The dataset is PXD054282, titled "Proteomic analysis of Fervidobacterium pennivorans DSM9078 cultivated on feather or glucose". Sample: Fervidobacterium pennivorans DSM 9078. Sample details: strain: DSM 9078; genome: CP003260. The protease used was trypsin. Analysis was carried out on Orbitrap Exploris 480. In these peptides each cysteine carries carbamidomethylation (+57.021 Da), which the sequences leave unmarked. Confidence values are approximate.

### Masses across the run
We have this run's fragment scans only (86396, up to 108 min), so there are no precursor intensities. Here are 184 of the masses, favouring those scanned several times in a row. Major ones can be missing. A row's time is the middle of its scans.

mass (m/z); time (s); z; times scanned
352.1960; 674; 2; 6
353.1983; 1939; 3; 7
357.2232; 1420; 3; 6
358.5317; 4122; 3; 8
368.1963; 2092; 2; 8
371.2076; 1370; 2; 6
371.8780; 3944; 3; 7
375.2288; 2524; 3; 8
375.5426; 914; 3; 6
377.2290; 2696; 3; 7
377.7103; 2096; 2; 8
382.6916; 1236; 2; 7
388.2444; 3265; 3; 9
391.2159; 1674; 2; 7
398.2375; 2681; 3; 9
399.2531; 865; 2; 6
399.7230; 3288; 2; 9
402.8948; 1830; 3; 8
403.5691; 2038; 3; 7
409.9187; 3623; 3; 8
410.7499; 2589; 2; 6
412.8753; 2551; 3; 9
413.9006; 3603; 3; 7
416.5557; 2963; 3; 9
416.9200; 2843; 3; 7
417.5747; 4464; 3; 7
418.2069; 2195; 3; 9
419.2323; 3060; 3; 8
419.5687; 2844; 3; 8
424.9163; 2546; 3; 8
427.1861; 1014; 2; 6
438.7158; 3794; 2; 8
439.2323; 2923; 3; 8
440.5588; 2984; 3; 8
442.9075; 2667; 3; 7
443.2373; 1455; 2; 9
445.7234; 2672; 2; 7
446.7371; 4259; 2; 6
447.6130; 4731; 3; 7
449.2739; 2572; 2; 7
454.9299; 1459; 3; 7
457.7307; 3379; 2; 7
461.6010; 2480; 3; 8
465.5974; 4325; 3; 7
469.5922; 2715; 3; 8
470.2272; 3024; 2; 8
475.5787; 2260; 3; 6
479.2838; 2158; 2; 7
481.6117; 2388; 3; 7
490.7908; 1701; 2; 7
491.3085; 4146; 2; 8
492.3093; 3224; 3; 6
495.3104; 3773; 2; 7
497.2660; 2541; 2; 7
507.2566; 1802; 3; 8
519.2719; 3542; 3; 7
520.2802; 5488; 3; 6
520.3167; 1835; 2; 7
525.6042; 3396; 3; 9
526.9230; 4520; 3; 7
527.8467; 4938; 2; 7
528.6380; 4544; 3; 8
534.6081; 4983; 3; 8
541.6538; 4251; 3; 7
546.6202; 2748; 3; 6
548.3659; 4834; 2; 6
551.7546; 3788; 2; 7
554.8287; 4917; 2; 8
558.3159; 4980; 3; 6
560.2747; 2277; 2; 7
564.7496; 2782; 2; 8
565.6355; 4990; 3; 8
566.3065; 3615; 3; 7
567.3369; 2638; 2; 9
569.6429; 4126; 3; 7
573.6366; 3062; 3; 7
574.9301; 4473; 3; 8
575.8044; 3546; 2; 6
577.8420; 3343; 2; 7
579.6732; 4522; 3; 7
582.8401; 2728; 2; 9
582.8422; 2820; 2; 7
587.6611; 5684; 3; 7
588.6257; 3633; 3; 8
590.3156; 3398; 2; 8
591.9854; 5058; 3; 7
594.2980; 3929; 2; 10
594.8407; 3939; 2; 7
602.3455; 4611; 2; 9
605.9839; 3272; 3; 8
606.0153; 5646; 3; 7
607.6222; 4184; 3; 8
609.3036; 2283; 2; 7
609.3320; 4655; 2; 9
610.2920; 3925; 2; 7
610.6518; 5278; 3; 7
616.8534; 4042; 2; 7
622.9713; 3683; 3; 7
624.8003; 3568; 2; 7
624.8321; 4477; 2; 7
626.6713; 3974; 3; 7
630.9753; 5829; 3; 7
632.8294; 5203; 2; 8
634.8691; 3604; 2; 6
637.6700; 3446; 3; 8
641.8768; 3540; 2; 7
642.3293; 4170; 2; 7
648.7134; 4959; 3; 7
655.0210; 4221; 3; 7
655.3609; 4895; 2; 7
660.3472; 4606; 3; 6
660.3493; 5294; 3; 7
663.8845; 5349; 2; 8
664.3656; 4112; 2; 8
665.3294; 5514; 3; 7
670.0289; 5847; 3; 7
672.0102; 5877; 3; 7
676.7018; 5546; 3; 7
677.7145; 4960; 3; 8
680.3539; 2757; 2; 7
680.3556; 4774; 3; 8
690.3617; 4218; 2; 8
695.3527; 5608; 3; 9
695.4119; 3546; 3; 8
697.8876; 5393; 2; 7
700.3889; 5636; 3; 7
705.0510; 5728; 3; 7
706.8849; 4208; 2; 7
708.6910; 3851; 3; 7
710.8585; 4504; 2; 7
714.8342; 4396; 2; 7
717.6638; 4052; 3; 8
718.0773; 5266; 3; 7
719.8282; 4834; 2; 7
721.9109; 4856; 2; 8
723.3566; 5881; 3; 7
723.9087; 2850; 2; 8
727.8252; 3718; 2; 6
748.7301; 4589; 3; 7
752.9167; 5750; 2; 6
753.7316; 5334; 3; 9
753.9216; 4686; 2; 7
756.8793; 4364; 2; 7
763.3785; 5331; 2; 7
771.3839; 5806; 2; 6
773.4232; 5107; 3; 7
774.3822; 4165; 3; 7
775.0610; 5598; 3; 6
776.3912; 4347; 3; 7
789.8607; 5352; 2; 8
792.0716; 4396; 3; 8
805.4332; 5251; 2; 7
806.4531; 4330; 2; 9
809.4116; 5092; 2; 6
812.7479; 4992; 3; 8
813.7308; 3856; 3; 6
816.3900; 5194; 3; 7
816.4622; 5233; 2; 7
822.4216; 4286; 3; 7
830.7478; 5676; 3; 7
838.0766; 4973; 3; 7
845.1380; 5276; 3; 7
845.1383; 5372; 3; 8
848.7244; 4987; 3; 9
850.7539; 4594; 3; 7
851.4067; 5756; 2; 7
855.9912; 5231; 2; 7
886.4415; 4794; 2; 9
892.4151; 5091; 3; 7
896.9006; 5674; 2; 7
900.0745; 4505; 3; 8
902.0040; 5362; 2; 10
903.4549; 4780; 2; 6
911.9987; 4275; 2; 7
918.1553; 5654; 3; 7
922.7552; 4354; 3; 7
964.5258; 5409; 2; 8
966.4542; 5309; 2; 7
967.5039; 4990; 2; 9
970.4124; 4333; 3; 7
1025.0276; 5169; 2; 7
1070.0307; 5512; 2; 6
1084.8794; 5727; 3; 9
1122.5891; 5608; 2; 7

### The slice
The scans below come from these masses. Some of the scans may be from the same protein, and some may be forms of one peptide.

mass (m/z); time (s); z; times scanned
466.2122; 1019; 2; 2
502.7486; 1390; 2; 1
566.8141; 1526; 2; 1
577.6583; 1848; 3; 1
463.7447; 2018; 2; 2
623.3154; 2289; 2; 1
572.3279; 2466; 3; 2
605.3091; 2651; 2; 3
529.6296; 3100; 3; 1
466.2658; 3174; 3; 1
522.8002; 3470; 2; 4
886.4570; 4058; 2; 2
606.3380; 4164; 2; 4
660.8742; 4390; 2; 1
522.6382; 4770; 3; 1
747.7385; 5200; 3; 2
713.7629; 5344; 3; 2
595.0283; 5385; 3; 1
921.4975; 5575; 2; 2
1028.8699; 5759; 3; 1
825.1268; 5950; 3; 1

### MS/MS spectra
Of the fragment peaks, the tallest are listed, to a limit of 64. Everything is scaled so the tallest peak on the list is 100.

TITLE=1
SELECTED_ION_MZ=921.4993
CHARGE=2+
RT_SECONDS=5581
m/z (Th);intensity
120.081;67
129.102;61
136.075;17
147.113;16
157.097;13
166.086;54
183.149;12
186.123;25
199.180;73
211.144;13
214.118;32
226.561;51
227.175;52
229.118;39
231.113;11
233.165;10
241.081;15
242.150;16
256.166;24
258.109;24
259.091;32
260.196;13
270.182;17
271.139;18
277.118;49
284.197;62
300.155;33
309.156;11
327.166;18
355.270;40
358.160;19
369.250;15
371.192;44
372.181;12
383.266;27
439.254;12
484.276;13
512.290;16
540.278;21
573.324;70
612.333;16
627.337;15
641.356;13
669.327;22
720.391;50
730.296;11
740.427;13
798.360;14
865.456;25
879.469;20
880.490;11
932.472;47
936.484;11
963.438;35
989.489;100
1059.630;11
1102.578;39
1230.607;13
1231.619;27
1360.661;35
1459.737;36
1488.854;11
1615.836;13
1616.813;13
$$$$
Assignment: LIGVVEEIGPDFPTDLK [confident]
Explained peaks:
mz,ion
120.081,immonium F
129.102,y1-H2O
147.113,y1
157.097,internal GV
199.180,a2
227.175,b2
229.118,internal VE
241.081,internal EE-H2O
256.166,internal GVV
259.091,internal EE
260.196,y2
270.182,internal IGV
284.197,b3
300.155,internal EIG
355.270,a4
358.160,internal VEE
369.250,internal IGVV
383.266,b4
573.324,y5
720.391,y6
932.472,y8
989.489,y9
1102.578,y10
1231.619,y11
1360.661,y12
1459.737,y13

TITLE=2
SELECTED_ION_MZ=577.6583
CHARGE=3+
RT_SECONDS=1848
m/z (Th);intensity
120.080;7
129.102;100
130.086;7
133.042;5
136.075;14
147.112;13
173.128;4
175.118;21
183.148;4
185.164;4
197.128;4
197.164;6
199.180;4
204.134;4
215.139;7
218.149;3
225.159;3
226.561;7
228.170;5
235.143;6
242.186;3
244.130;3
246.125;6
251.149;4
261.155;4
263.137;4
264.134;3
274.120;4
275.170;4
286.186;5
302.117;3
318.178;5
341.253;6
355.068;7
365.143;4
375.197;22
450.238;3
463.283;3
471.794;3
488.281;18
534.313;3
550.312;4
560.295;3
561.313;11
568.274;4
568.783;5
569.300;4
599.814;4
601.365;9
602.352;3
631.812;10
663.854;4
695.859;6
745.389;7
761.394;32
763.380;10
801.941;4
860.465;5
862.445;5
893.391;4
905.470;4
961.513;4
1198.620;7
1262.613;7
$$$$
Assignment: KLVKPGM[Oxidation]TVCIIGGGGK [confident]
Explained peaks:
mz,ion
129.102,y1-H2O
130.086,y1-NH3
133.042,immonium C(cam)
147.112,y1
204.134,y2
225.159,b2-NH3
242.186,b2
244.130,y3-NH3
261.155,y3
302.117,internal PGM[Oxidation]
318.178,y4
341.253,b3
375.197,y5
488.281,y6
599.814,y13-CH4SO++
601.365,y7
631.812,y13++
695.859,y14++
745.389,y15++
761.394,y8
801.941,y16++
860.465,y9
961.513,y10
1198.620,y13-CH4SO
1262.613,y13

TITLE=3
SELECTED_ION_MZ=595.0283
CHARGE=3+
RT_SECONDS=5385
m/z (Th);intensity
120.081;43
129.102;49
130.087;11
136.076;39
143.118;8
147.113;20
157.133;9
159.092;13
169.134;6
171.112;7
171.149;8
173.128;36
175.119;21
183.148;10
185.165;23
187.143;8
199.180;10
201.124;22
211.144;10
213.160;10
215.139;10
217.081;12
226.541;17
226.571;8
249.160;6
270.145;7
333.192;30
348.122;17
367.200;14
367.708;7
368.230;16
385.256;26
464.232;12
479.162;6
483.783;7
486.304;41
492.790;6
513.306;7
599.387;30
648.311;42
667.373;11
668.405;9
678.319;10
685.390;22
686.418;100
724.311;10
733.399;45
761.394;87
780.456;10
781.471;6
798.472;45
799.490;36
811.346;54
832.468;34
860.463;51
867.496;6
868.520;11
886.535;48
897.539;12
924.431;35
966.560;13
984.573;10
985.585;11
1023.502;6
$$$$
Assignment: VGDKIATLVSLSLTPLR [confident]
Explained peaks:
mz,ion
129.102,a2
175.119,y1
368.230,y3-NH3
385.256,y3
483.783,b10-H2O++
486.304,y4
492.790,b10++
513.306,b5
599.387,y5
667.373,b7-H2O
668.405,y6-H2O
685.390,b7
686.418,y6
780.456,b8-H2O
798.472,b8
868.520,y8-H2O
886.535,y8
897.539,b9
966.560,b10-H2O
984.573,b10
985.585,b10 13C

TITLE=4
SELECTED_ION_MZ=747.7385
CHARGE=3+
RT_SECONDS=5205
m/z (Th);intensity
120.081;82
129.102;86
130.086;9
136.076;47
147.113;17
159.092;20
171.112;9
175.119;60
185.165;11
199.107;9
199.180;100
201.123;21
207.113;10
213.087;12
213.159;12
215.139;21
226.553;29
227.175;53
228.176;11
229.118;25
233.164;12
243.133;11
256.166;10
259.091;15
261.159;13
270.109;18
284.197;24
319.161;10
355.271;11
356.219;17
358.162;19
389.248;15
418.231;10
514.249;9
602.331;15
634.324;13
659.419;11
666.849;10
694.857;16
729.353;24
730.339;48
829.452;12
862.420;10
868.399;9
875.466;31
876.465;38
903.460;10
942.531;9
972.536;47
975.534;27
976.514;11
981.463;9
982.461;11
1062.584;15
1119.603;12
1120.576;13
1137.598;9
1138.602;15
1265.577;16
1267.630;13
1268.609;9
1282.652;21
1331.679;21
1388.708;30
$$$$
Relative to scan 1, this peptide measures about 399.21 Da heavier. Recurring here: scan 1's b2, b3 and y1. Shifted by that mass: that scan's y5 to 972.536 (y9 here), y6 to 1119.603 (y10 here), y8 to 1331.679 (y12 here), y9 to 1388.708 (y13 here).
Assignment: LIGVVEEIGPDFPTDLKVGDK [confident]
Explained peaks:
mz,ion
120.081,immonium F
129.102,y1-H2O
130.086,y1-NH3
147.113,y1
199.180,a2
227.175,b2
256.166,internal GVV
270.109,internal GPD
284.197,b3
319.161,y3
358.162,internal VEE
418.231,y4
694.857,y13++
972.536,y9
1119.603,y10
1331.679,y12
1388.708,y13

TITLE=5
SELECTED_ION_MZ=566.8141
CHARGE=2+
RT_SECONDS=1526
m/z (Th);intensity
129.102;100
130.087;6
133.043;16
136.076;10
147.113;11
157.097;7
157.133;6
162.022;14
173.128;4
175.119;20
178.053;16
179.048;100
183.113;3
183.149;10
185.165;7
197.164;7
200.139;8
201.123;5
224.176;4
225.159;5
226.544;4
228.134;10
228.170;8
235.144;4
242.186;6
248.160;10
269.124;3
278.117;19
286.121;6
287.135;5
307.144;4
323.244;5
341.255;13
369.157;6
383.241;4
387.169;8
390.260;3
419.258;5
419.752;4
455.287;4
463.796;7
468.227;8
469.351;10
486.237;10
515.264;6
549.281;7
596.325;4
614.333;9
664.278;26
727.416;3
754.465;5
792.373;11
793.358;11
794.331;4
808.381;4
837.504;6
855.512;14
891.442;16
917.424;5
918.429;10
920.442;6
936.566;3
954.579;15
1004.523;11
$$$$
Against scan 2, the neutral mass is about 598.34 Da lighter. Shared peaks include that scan's b2 and b3. Shifted by that mass: scan 2's y13 to 664.278 (y6 here).
Assignment: KLVKPGMTVC [confident]
Explained peaks:
mz,ion
133.043,immonium C(cam)
179.048,y1
224.176,b2-H2O
225.159,b2-NH3
242.186,b2
278.117,y2
286.121,internal PGM
323.244,b3-H2O
341.255,b3
387.169,internal PGMT
419.258,b8-H2O++
469.351,b4
486.237,internal PGMTV
664.278,y6
754.465,b7
792.373,y7
837.504,b8-H2O
855.512,b8
891.442,y8
936.566,b9-H2O
954.579,b9
1004.523,y9

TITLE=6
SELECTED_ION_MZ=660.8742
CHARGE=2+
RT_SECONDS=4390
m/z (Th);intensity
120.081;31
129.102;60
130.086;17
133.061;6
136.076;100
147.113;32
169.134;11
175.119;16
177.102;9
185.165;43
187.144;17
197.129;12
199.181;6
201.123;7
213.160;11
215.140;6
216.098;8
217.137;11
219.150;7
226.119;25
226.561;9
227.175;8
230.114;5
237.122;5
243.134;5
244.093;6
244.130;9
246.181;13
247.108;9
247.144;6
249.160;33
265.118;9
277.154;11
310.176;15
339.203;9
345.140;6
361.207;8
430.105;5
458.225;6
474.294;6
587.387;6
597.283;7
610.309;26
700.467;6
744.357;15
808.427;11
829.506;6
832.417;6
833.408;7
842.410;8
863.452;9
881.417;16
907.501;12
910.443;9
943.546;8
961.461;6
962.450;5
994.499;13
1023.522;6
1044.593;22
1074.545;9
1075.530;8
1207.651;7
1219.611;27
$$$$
Assignment: IYTNELLIDVK [confident]
Explained peaks:
mz,ion
129.102,y1-H2O
130.086,y1-NH3
136.076,immonium Y
147.113,y1
246.181,y2
249.160,a2
277.154,b2
345.140,internal TNE
361.207,y3
458.225,internal TNEL
474.294,y4
700.467,y6
829.506,y7
943.546,y8
1044.593,y9
1207.651,y10

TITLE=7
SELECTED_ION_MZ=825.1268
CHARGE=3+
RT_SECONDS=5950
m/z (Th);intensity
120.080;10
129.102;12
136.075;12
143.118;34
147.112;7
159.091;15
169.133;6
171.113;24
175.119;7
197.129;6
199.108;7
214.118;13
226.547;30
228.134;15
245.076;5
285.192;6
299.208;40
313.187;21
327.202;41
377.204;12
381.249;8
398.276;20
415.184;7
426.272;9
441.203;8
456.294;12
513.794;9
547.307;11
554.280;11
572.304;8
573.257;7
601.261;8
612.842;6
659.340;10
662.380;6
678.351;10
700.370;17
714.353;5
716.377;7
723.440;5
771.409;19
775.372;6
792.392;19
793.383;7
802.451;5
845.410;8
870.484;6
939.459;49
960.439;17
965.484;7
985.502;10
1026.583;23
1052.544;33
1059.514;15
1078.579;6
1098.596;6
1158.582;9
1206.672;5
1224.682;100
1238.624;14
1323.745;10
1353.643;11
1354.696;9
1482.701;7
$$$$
Assignment: LPDDIPEKLALAVLDVAGAPAQTR [probable]
Explained peaks:
mz,ion
175.119,y1
377.204,y8-H2O++
441.203,b4
554.280,b5
572.304,y5
700.370,y7
771.409,y8
802.451,b15++
870.484,y9
985.502,y10
1026.583,b21-H2O++
1098.596,y11
Probably co-isolated: LGGVVPTPDEILQALK/2 at m/z 825.48, with y1 147.112, b2 171.113, b3 228.134, b4 327.202, b5 426.272, b11 1078.579, y11 1224.682, y12 1323.745

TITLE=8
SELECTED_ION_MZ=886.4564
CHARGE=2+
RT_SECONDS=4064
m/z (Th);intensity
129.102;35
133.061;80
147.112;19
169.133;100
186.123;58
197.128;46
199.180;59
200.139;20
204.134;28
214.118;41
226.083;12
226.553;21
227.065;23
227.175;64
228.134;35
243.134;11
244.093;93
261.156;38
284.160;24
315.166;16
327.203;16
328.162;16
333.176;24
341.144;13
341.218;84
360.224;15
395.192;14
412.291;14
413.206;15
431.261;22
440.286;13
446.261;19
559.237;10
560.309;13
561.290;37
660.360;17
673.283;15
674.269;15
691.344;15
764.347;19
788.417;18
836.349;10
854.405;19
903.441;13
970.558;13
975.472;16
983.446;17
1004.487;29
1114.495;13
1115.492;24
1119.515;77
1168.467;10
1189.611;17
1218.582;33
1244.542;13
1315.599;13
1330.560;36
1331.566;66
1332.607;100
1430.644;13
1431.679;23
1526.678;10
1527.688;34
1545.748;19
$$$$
Assignment: ILNVNVDTDQVDIEGK [confident]
Explained peaks:
mz,ion
129.102,y1-H2O
147.112,y1
186.123,y2-H2O
199.180,a2
204.134,y2
227.175,b2
315.166,y3-H2O
327.203,internal LNV
328.162,internal NVN
333.176,y3
341.218,b3
412.291,a4
440.286,b4
446.261,y4
561.290,y5
660.360,y6
788.417,y7
903.441,y8
1004.487,y9
1119.515,y10
1218.582,y11
1315.599,y12-NH3
1545.748,y14

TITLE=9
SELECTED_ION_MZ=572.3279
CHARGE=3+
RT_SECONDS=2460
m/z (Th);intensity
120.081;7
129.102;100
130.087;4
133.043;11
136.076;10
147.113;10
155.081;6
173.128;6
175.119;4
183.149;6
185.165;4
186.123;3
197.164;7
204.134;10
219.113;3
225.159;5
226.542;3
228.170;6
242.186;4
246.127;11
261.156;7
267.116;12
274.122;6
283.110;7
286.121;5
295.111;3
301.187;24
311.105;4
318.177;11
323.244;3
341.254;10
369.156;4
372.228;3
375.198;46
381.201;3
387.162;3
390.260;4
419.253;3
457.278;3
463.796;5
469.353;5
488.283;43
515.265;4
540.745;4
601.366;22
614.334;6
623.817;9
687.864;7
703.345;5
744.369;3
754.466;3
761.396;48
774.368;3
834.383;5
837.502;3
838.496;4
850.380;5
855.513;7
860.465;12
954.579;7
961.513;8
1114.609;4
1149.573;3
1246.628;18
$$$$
Compared with scan 2, this peptide measures about 15.99 Da lighter. The peaks in common include that scan's y3, y4, y5, y6, y7, y8, y9 and y10. Shifted by that mass, divided by the ion's charge: scan 2's y13 to 1246.628, y13++ to 623.817, y14++ to 687.864.
Assignment: KLVKPGMTVCIIGGGGK [confident]
Explained peaks:
mz,ion
129.102,y1-H2O
130.087,y1-NH3
133.043,immonium C(cam)
147.113,y1
155.081,internal PG
186.123,y2-H2O
204.134,y2
225.159,b2-NH3
228.170,internal VK
242.186,b2
246.127,internal CI-CO
261.156,y3
274.122,internal CI
286.121,internal PGM
301.187,y7++
318.177,y4
323.244,b3-H2O
341.254,b3
375.198,y5
381.201,y8++
419.253,b8-H2O++
469.353,b4
488.283,y6
601.366,y7
623.817,y13++
687.864,y14++
744.369,y8-NH3
754.466,b7
761.396,y8
837.502,b8-H2O
855.513,b8
860.465,y9
954.579,b9
961.513,y10
1114.609,b10
1149.573,y12
1246.628,y13

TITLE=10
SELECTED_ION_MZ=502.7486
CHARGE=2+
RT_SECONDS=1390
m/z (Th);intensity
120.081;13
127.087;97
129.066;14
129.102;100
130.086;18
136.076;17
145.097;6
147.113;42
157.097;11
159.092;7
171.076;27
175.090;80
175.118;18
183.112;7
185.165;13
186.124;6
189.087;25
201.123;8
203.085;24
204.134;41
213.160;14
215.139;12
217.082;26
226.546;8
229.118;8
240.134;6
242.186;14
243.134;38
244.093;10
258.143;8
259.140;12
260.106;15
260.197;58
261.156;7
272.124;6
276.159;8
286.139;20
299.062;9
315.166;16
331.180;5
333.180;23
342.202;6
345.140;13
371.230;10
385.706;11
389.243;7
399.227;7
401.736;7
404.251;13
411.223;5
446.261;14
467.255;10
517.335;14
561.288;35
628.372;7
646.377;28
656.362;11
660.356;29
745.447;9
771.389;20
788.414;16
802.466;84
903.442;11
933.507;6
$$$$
Compared with scan 8, this peptide measures about 767.42 Da lighter. Recurring here: that scan's y1, y2, y3, y4, y5, y6, y7 and y8.
Assignment: TDQVDIEGK [confident]
Explained peaks:
mz,ion
129.102,y1-H2O
130.086,y1-NH3
147.113,y1
186.124,y2-H2O
189.087,a2
204.134,y2
217.082,b2
315.166,y3-H2O
333.180,y3
345.140,b3
385.706,y7-H2O++
446.261,y4
561.288,y5
660.356,y6
771.389,y7-NH3
788.414,y7
903.442,y8

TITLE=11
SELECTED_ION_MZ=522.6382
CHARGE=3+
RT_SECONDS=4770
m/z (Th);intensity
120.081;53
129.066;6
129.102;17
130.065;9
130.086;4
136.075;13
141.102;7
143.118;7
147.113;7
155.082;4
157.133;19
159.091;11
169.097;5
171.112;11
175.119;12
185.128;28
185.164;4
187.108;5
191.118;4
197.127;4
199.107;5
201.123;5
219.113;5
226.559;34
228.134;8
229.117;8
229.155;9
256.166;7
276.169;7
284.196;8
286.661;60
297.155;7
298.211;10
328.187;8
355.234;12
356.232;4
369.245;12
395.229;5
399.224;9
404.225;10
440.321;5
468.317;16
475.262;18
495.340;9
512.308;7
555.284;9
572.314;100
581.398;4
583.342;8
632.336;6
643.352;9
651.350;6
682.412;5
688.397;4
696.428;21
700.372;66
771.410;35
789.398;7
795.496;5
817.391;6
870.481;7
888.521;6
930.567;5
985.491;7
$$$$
Compared with scan 7, the neutral mass is about 907.47 Da lighter. Shared peaks include scan 7's y1, y5, y7, y8 and y9.
Assignment: LALAVLDVAGAPAQTR [confident]
Explained peaks:
mz,ion
129.066,internal AG
141.102,internal AP-CO
143.118,internal AV-CO
157.133,a2
169.097,internal AP
171.112,internal AV
175.119,y1
185.128,b2
201.123,internal LD-CO
228.134,internal VAG
229.117,internal LD
256.166,internal ALA
276.169,y2
284.196,internal LAV
286.661,y5++
297.155,internal PAQ
298.211,b3
328.187,internal VLD
355.234,internal ALAV
369.245,b4
399.224,internal AVLD
404.225,y3
440.321,a5
468.317,b5
475.262,y4
555.284,y5-NH3
572.314,y5
581.398,b6
643.352,y6
696.428,b7
700.372,y7
771.410,y8
795.496,b8
870.481,y9

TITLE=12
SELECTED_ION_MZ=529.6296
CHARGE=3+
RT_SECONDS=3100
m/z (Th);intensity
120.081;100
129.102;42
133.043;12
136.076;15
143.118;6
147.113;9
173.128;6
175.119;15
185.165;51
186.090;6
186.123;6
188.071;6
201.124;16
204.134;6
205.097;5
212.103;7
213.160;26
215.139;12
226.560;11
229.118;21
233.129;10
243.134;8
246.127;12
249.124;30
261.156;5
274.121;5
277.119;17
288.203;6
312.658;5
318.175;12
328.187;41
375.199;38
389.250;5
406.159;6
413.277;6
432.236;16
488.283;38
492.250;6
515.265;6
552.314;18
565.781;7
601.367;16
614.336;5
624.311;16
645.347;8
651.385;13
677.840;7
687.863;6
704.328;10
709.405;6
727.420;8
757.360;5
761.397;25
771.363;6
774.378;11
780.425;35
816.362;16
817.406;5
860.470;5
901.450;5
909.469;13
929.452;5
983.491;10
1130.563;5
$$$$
Against scan 9, the neutral mass is about 128.09 Da lighter. The peaks in common include scan 9's y3, y4, y5, y6, y7, y8, y9 and y14++. Shifted by that mass: that scan's b3 to 213.160 (b2 here), b8 to 727.420 (b7 here).
Assignment: LVKPGMTVCIIGGGGK [confident]
Explained peaks:
mz,ion
129.102,y1-H2O
133.043,immonium C(cam)
147.113,y1
185.165,a2
186.123,y2-H2O
204.134,y2
213.160,b2
261.156,y3
318.175,y4
375.199,y5
488.283,y6
601.367,y7
687.863,y14++
709.405,b7-H2O
727.420,b7
761.397,y8
860.470,y9

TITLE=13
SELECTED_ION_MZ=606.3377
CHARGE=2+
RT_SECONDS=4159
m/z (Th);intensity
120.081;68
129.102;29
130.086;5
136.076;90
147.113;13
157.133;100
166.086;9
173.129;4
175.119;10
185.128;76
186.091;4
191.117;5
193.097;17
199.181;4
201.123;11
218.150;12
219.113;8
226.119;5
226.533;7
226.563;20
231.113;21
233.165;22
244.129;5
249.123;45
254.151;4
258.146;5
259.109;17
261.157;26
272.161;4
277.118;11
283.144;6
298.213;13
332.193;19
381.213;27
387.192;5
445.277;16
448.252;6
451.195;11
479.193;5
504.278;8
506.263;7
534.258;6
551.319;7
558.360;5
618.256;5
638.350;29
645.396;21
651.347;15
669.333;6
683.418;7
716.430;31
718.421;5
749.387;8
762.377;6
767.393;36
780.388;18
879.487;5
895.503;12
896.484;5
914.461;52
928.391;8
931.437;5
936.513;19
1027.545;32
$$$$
Assignment: AILFESGIYAK [confident]
Explained peaks:
mz,ion
120.081,immonium F
129.102,y1-H2O
130.086,y1-NH3
136.076,immonium Y
147.113,y1
157.133,a2
185.128,b2
201.123,y2-NH3
218.150,y2
233.165,internal LF-CO
249.123,internal FE-CO
258.146,internal SGI
259.109,internal FE-H2O
261.157,internal LF
277.118,internal FE
298.213,b3
381.213,y3
445.277,b4
551.319,y5
638.350,y6
749.387,y7-H2O
767.393,y7
914.461,y8
1027.545,y9

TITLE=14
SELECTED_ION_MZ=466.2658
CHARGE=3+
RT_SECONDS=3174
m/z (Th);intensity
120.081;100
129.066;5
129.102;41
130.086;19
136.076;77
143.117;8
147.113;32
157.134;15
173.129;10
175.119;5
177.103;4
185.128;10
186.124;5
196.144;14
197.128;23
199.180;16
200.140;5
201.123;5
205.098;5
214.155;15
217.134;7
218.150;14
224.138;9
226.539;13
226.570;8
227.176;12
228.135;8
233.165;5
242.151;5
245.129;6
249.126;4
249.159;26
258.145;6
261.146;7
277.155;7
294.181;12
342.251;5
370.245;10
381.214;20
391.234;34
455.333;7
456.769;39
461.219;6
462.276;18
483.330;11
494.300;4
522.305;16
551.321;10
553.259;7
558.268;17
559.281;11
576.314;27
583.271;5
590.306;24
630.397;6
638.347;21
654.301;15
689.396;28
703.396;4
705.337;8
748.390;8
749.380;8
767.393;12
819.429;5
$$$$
Relative to scan 13, this peptide measures about 185.11 Da heavier. Shared peaks include that scan's y1, y2, y3, y5, y6 and y7. Moved by the same mass: that scan's b2 to 370.245 (b4 here), b3 to 483.330 (b5 here), b4 to 630.397 (b6 here).
Assignment: GKAILFESGIYAK [confident]
Explained peaks:
mz,ion
120.081,b3-H2O++
129.102,y1-H2O
130.086,y1-NH3
136.076,immonium Y
147.113,y1
186.124,b2
200.140,y2-H2O
201.123,y2-NH3
218.150,y2
233.165,b5-H2O++
258.145,internal SGI
342.251,a4
370.245,b4
381.214,y3
455.333,a5
483.330,b5
494.300,y4
551.321,y5
630.397,b6
638.347,y6
749.380,y7-H2O
767.393,y7

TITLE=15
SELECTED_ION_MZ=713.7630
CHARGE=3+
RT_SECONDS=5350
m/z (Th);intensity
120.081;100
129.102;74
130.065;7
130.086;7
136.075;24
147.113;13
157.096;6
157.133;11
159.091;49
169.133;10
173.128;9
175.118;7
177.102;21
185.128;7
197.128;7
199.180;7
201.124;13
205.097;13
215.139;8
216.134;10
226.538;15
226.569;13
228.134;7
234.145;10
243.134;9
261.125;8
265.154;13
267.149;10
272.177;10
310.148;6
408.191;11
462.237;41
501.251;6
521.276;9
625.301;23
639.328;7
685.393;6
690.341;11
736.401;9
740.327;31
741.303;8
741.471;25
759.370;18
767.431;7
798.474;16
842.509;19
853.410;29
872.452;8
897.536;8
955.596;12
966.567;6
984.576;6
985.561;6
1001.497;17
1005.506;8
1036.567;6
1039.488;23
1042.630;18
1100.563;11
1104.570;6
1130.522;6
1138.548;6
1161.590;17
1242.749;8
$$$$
Compared with scan 3, this peptide measures about 356.20 Da heavier. Shared peaks include scan 3's b7, b8, b9 and b10. Moved by the same mass: scan 3's y3 to 741.471 (y6 here), y4 to 842.509 (y7 here), y5 to 955.596 (y8 here), y6 to 1042.630 (y9 here), y8 to 1242.749 (y11 here).
Assignment: VGDKIATLVSLSLTPLRIDK [confident]
Explained peaks:
mz,ion
129.102,a2
130.086,y1-NH3
147.113,y1
157.096,b2
685.393,b7
741.471,y6
798.474,b8
842.509,y7
897.536,b9
955.596,y8
966.567,b10-H2O
984.576,b10
1042.630,y9
1242.749,y11
Probably co-isolated: SM[Oxidation]KPGEILEVWIDYPMSK/3 at m/z 713.69, with y2 234.145, y4 462.237, y5 625.301, y6 740.327, b7 759.370, y7 853.410, b8 872.452, b9 1001.497, y8 1039.488, b10 1100.563

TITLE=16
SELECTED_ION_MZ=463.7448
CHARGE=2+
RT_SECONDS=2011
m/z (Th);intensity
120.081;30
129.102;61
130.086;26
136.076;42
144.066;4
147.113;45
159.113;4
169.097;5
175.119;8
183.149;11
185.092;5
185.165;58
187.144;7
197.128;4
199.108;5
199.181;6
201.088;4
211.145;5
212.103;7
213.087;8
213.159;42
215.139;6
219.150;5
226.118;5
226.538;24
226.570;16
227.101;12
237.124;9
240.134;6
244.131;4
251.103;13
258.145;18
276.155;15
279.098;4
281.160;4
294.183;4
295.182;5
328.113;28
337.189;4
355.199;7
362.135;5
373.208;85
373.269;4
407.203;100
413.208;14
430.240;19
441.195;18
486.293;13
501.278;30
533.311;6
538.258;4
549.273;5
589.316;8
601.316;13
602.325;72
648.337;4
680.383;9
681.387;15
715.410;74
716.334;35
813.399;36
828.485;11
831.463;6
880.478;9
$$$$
Assignment: LPDDIPEK [confident]
Explained peaks:
mz,ion
129.102,y1-H2O
130.086,y1-NH3
147.113,y1
183.149,a2
211.145,b2
258.145,y2-H2O
276.155,y2
328.113,internal PDD
355.199,y3-H2O
373.208,y3
407.203,y7++
441.195,b4
486.293,y4
601.316,y5
813.399,y7

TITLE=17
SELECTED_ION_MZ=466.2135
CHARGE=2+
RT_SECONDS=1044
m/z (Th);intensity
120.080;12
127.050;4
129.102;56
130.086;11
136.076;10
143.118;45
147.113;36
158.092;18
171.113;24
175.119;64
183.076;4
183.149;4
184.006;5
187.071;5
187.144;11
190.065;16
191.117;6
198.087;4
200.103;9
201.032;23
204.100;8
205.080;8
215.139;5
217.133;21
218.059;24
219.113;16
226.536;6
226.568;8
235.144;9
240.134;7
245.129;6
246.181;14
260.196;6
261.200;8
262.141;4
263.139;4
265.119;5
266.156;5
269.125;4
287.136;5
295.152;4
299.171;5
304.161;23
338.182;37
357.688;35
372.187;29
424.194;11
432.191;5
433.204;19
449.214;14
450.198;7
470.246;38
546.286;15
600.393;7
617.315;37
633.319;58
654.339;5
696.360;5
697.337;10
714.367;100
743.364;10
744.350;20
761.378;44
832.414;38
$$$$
Assignment: GCPFGTHR [confident]
Explained peaks:
mz,ion
120.080,immonium F
158.092,y1-NH3
175.119,y1
190.065,a2
218.059,b2
295.152,y2-NH3
357.688,y6++
470.246,y4
617.315,y5
696.360,y6-H2O
697.337,y6-NH3
714.367,y6
Probably co-isolated: VAQSIEER/2 at m/z 466.25, with b2 171.113, b3 299.171, y2 304.161, y3 433.204, y4 546.286, y5 633.319, y6 761.378, y7 832.414

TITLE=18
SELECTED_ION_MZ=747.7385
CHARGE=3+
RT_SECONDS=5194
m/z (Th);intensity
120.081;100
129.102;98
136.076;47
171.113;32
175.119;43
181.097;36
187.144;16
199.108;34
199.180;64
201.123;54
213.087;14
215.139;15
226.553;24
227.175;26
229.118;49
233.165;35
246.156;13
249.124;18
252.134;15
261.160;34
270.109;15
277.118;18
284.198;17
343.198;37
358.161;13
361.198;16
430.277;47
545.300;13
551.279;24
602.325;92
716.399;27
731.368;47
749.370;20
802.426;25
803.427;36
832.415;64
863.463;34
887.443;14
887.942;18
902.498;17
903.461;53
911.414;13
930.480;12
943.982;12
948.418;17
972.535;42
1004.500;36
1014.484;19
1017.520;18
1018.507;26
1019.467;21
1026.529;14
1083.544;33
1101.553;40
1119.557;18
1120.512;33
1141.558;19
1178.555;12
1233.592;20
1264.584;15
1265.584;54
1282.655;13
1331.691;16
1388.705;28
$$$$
Same precursor as scan 4 and at about the same time. The peaks in common include that scan's b2, b3, y9, y12 and y13.
Assignment: LIGVVEEIGPDFPTDLKVGDK [probable]
Explained peaks:
mz,ion
120.081,immonium F
129.102,y1-H2O
199.180,a2
227.175,b2
284.198,b3
972.535,y9
1331.691,y12
1388.705,y13

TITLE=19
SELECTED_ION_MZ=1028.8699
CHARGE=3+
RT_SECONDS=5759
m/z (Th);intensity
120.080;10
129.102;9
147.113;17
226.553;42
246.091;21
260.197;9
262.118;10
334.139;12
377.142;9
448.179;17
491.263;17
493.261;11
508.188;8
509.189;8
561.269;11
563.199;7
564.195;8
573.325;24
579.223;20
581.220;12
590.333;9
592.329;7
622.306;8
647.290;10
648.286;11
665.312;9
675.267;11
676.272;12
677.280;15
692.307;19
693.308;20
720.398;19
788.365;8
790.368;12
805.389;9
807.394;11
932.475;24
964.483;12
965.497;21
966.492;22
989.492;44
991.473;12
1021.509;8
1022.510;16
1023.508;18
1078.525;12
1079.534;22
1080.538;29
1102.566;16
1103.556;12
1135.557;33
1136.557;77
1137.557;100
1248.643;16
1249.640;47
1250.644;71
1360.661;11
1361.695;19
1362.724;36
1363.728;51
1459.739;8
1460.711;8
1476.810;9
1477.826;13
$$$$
Against scan 1, this peptide measures about 1242.60 Da heavier. Recurring here: scan 1's y2, y5, y6, y8, y9, y10, y12 and y13.
Assignment: GKLQNPVTGSGGM[Oxidation]LIGVVEEIGPDFPTDLK [probable]
Explained peaks:
mz,ion
120.080,immonium F
129.102,y1-H2O
147.113,y1
260.197,y2
573.325,y5
622.306,b13++
720.398,y6
932.475,y8
965.497,b10-NH3
966.492,b10-NH3 13C
989.492,y9
1022.510,b11-NH3
1023.508,b11-NH3 13C
1079.534,b12-NH3
1080.538,b12-NH3 13C
1102.566,y10
1360.661,y12
1459.739,y13

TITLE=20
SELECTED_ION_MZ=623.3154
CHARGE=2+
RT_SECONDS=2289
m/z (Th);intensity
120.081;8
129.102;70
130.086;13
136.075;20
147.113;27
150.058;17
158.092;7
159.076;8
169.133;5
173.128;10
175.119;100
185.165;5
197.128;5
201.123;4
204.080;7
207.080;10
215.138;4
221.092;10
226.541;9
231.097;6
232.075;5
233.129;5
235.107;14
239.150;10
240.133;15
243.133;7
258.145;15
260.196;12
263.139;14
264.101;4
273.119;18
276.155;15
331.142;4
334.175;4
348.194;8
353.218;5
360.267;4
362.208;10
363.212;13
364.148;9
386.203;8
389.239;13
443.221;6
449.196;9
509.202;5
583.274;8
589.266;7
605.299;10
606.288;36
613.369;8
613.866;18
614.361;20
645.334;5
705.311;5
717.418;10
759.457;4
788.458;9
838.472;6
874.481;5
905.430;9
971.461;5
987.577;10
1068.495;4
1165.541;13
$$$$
Assignment: GKLQNPVTGSGGM [likely]
Explained peaks:
mz,ion
150.058,y1
207.080,y2
264.101,y3
509.202,y6
838.472,b8

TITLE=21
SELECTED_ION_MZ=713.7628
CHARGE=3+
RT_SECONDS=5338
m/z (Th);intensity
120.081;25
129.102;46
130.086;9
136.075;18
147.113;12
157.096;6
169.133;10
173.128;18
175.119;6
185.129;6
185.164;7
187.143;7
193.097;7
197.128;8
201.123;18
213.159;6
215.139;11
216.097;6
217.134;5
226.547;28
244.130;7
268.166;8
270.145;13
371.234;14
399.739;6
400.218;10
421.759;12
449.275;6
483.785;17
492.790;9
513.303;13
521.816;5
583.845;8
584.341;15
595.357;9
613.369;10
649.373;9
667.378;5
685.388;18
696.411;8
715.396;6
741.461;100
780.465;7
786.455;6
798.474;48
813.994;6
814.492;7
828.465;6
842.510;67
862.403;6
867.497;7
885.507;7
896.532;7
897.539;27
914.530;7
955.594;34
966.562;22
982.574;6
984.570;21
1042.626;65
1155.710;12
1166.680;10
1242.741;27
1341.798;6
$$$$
Same precursor as scan 15 and at about the same time. Shared peaks include that scan's b9, b10, y1, y6, y7, y8, y9 and y11.
Assignment: VGDKIATLVSLSLTPLRIDK [confident]
Explained peaks:
mz,ion
129.102,a2
130.086,y1-NH3
147.113,y1
157.096,b2
173.128,internal SL-CO
185.129,internal IA
185.164,internal LV-CO
187.143,internal TL-CO
197.128,internal TL-H2O
201.123,internal SL
213.159,internal LV
215.139,internal TL
244.130,a3
371.234,y6++
399.739,b8++
400.218,b4
421.759,y7++
449.275,b9++
483.785,b10-H2O++
492.790,b10++
513.303,b5
521.816,y9++
583.845,b12-H2O++
584.341,b6
595.357,internal PLRID
667.378,b7-H2O
685.388,b7
741.461,y6
780.465,b8-H2O
798.474,b8
813.994,y15++
814.492,y15++ 13C
842.510,y7
897.539,b9
955.594,y8
966.562,b10-H2O
984.570,b10
1042.626,y9
1155.710,y10
1166.680,b12-H2O
1242.741,y11

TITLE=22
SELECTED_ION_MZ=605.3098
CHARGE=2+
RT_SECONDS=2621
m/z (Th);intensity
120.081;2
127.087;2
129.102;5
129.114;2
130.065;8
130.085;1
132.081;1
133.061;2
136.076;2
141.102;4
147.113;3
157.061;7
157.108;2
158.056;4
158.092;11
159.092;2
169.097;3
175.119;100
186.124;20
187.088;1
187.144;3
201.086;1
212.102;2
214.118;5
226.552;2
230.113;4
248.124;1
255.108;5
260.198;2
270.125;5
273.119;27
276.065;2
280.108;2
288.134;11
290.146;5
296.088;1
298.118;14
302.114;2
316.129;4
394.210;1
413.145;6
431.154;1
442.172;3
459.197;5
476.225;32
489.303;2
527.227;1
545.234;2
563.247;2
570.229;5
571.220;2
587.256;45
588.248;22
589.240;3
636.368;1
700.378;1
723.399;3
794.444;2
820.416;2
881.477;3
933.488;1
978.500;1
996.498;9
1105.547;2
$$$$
Assignment: NVDSASFTQIK [probable]
Explained peaks:
mz,ion
120.081,immonium F
129.102,y1-H2O
130.085,y1-NH3
147.113,y1
186.124,a2
214.118,b2
260.198,y2
489.303,y4
636.368,y5
723.399,y6
794.444,y7
881.477,y8
978.500,y9-H2O
996.498,y9

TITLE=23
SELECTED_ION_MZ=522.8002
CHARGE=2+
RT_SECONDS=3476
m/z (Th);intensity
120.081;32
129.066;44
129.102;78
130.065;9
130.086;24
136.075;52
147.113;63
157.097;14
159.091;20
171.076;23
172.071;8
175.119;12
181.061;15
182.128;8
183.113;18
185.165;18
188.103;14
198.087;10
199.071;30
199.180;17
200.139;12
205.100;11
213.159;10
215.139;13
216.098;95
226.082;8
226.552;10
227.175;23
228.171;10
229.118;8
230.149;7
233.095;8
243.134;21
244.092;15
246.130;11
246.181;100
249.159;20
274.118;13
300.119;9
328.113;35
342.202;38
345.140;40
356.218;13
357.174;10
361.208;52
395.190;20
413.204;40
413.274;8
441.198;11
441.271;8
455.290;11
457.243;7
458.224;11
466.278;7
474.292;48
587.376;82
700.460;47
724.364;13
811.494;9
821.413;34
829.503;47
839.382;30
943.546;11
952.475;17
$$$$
Compared with scan 6, this peptide measures about 276.15 Da lighter. Shared peaks include that scan's y1, y2, y3, y4, y6, y7 and y8.
Assignment: TNELLIDVK [confident]
Explained peaks:
mz,ion
129.102,y1-H2O
130.086,y1-NH3
147.113,y1
188.103,a2
198.087,b2-H2O
199.071,b2-NH3
199.180,internal LL-CO
215.139,internal EL-CO
216.098,b2
226.082,internal NE-H2O
227.175,internal LL
228.171,y2-H2O
229.118,internal ID
243.134,internal EL
244.092,internal NE
246.181,y2
328.113,b3-NH3
342.202,internal LID
345.140,b3
356.218,internal ELL
357.174,internal NEL
361.208,y3
441.198,b4-NH3
441.271,internal LIDV
458.224,b4
474.292,y4
587.376,y5
700.460,y6
811.494,y7-H2O
829.503,y7
943.546,y8

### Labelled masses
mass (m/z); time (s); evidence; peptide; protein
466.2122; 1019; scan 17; GCPFGTHR; Theronine dehydrogenase-like Zn-dependent dehydrogenase (H9UAY5)
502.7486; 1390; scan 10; TDQVDIEGK; Theronine dehydrogenase-like Zn-dependent dehydrogenase (H9UAY5)
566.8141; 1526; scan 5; KLVKPGMTVC; Theronine dehydrogenase-like Zn-dependent dehydrogenase (H9UAY5)
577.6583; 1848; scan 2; KLVKPGM[Oxidation]TVCIIGGGGK; Theronine dehydrogenase-like Zn-dependent dehydrogenase (H9UAY5)
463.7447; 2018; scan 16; LPDDIPEK; Theronine dehydrogenase-like Zn-dependent dehydrogenase (H9UAY5)
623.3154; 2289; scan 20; GKLQNPVTGSGGM (uncertain); Theronine dehydrogenase-like Zn-dependent dehydrogenase (H9UAY5), if the peptide is right
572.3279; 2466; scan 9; KLVKPGMTVCIIGGGGK; Theronine dehydrogenase-like Zn-dependent dehydrogenase (H9UAY5)
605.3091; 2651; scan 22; NVDSASFTQIK; Theronine dehydrogenase-like Zn-dependent dehydrogenase (H9UAY5)
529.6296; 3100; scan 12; LVKPGMTVCIIGGGGK; Theronine dehydrogenase-like Zn-dependent dehydrogenase (H9UAY5)
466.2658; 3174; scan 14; GKAILFESGIYAK; Theronine dehydrogenase-like Zn-dependent dehydrogenase (H9UAY5)
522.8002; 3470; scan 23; TNELLIDVK; Theronine dehydrogenase-like Zn-dependent dehydrogenase (H9UAY5)
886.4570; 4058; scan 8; ILNVNVDTDQVDIEGK; Theronine dehydrogenase-like Zn-dependent dehydrogenase (H9UAY5)
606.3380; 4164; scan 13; AILFESGIYAK; Theronine dehydrogenase-like Zn-dependent dehydrogenase (H9UAY5)
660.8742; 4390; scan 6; IYTNELLIDVK; Theronine dehydrogenase-like Zn-dependent dehydrogenase (H9UAY5)
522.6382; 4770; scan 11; LALAVLDVAGAPAQTR; Theronine dehydrogenase-like Zn-dependent dehydrogenase (H9UAY5)
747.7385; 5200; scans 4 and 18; LIGVVEEIGPDFPTDLKVGDK; Theronine dehydrogenase-like Zn-dependent dehydrogenase (H9UAY5)
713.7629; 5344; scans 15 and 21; VGDKIATLVSLSLTPLRIDK; Theronine dehydrogenase-like Zn-dependent dehydrogenase (H9UAY5)
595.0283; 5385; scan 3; VGDKIATLVSLSLTPLR; Theronine dehydrogenase-like Zn-dependent dehydrogenase (H9UAY5)
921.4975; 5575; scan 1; LIGVVEEIGPDFPTDLK; Theronine dehydrogenase-like Zn-dependent dehydrogenase (H9UAY5)
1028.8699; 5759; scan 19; GKLQNPVTGSGGM[Oxidation]LIGVVEEIGPDFPTDLK; Theronine dehydrogenase-like Zn-dependent dehydrogenase (H9UAY5)
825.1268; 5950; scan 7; LPDDIPEKLALAVLDVAGAPAQTR; Theronine dehydrogenase-like Zn-dependent dehydrogenase (H9UAY5)

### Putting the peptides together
- Scans 1, 2, 3, 4, 5, 6, 7, 8, 9, 10, 11, 12, 13, 14, 15, 16, 17, 18, 19, 21, 22 and 23: 19 peptides of Theronine dehydrogenase-like Zn-dependent dehydrogenase (Ferpe_0540, H9UAY5). These scans cover residues 6-13, 34-44, 47-57 and 79-196 of its 345 residues. Scan 20 may belong here too.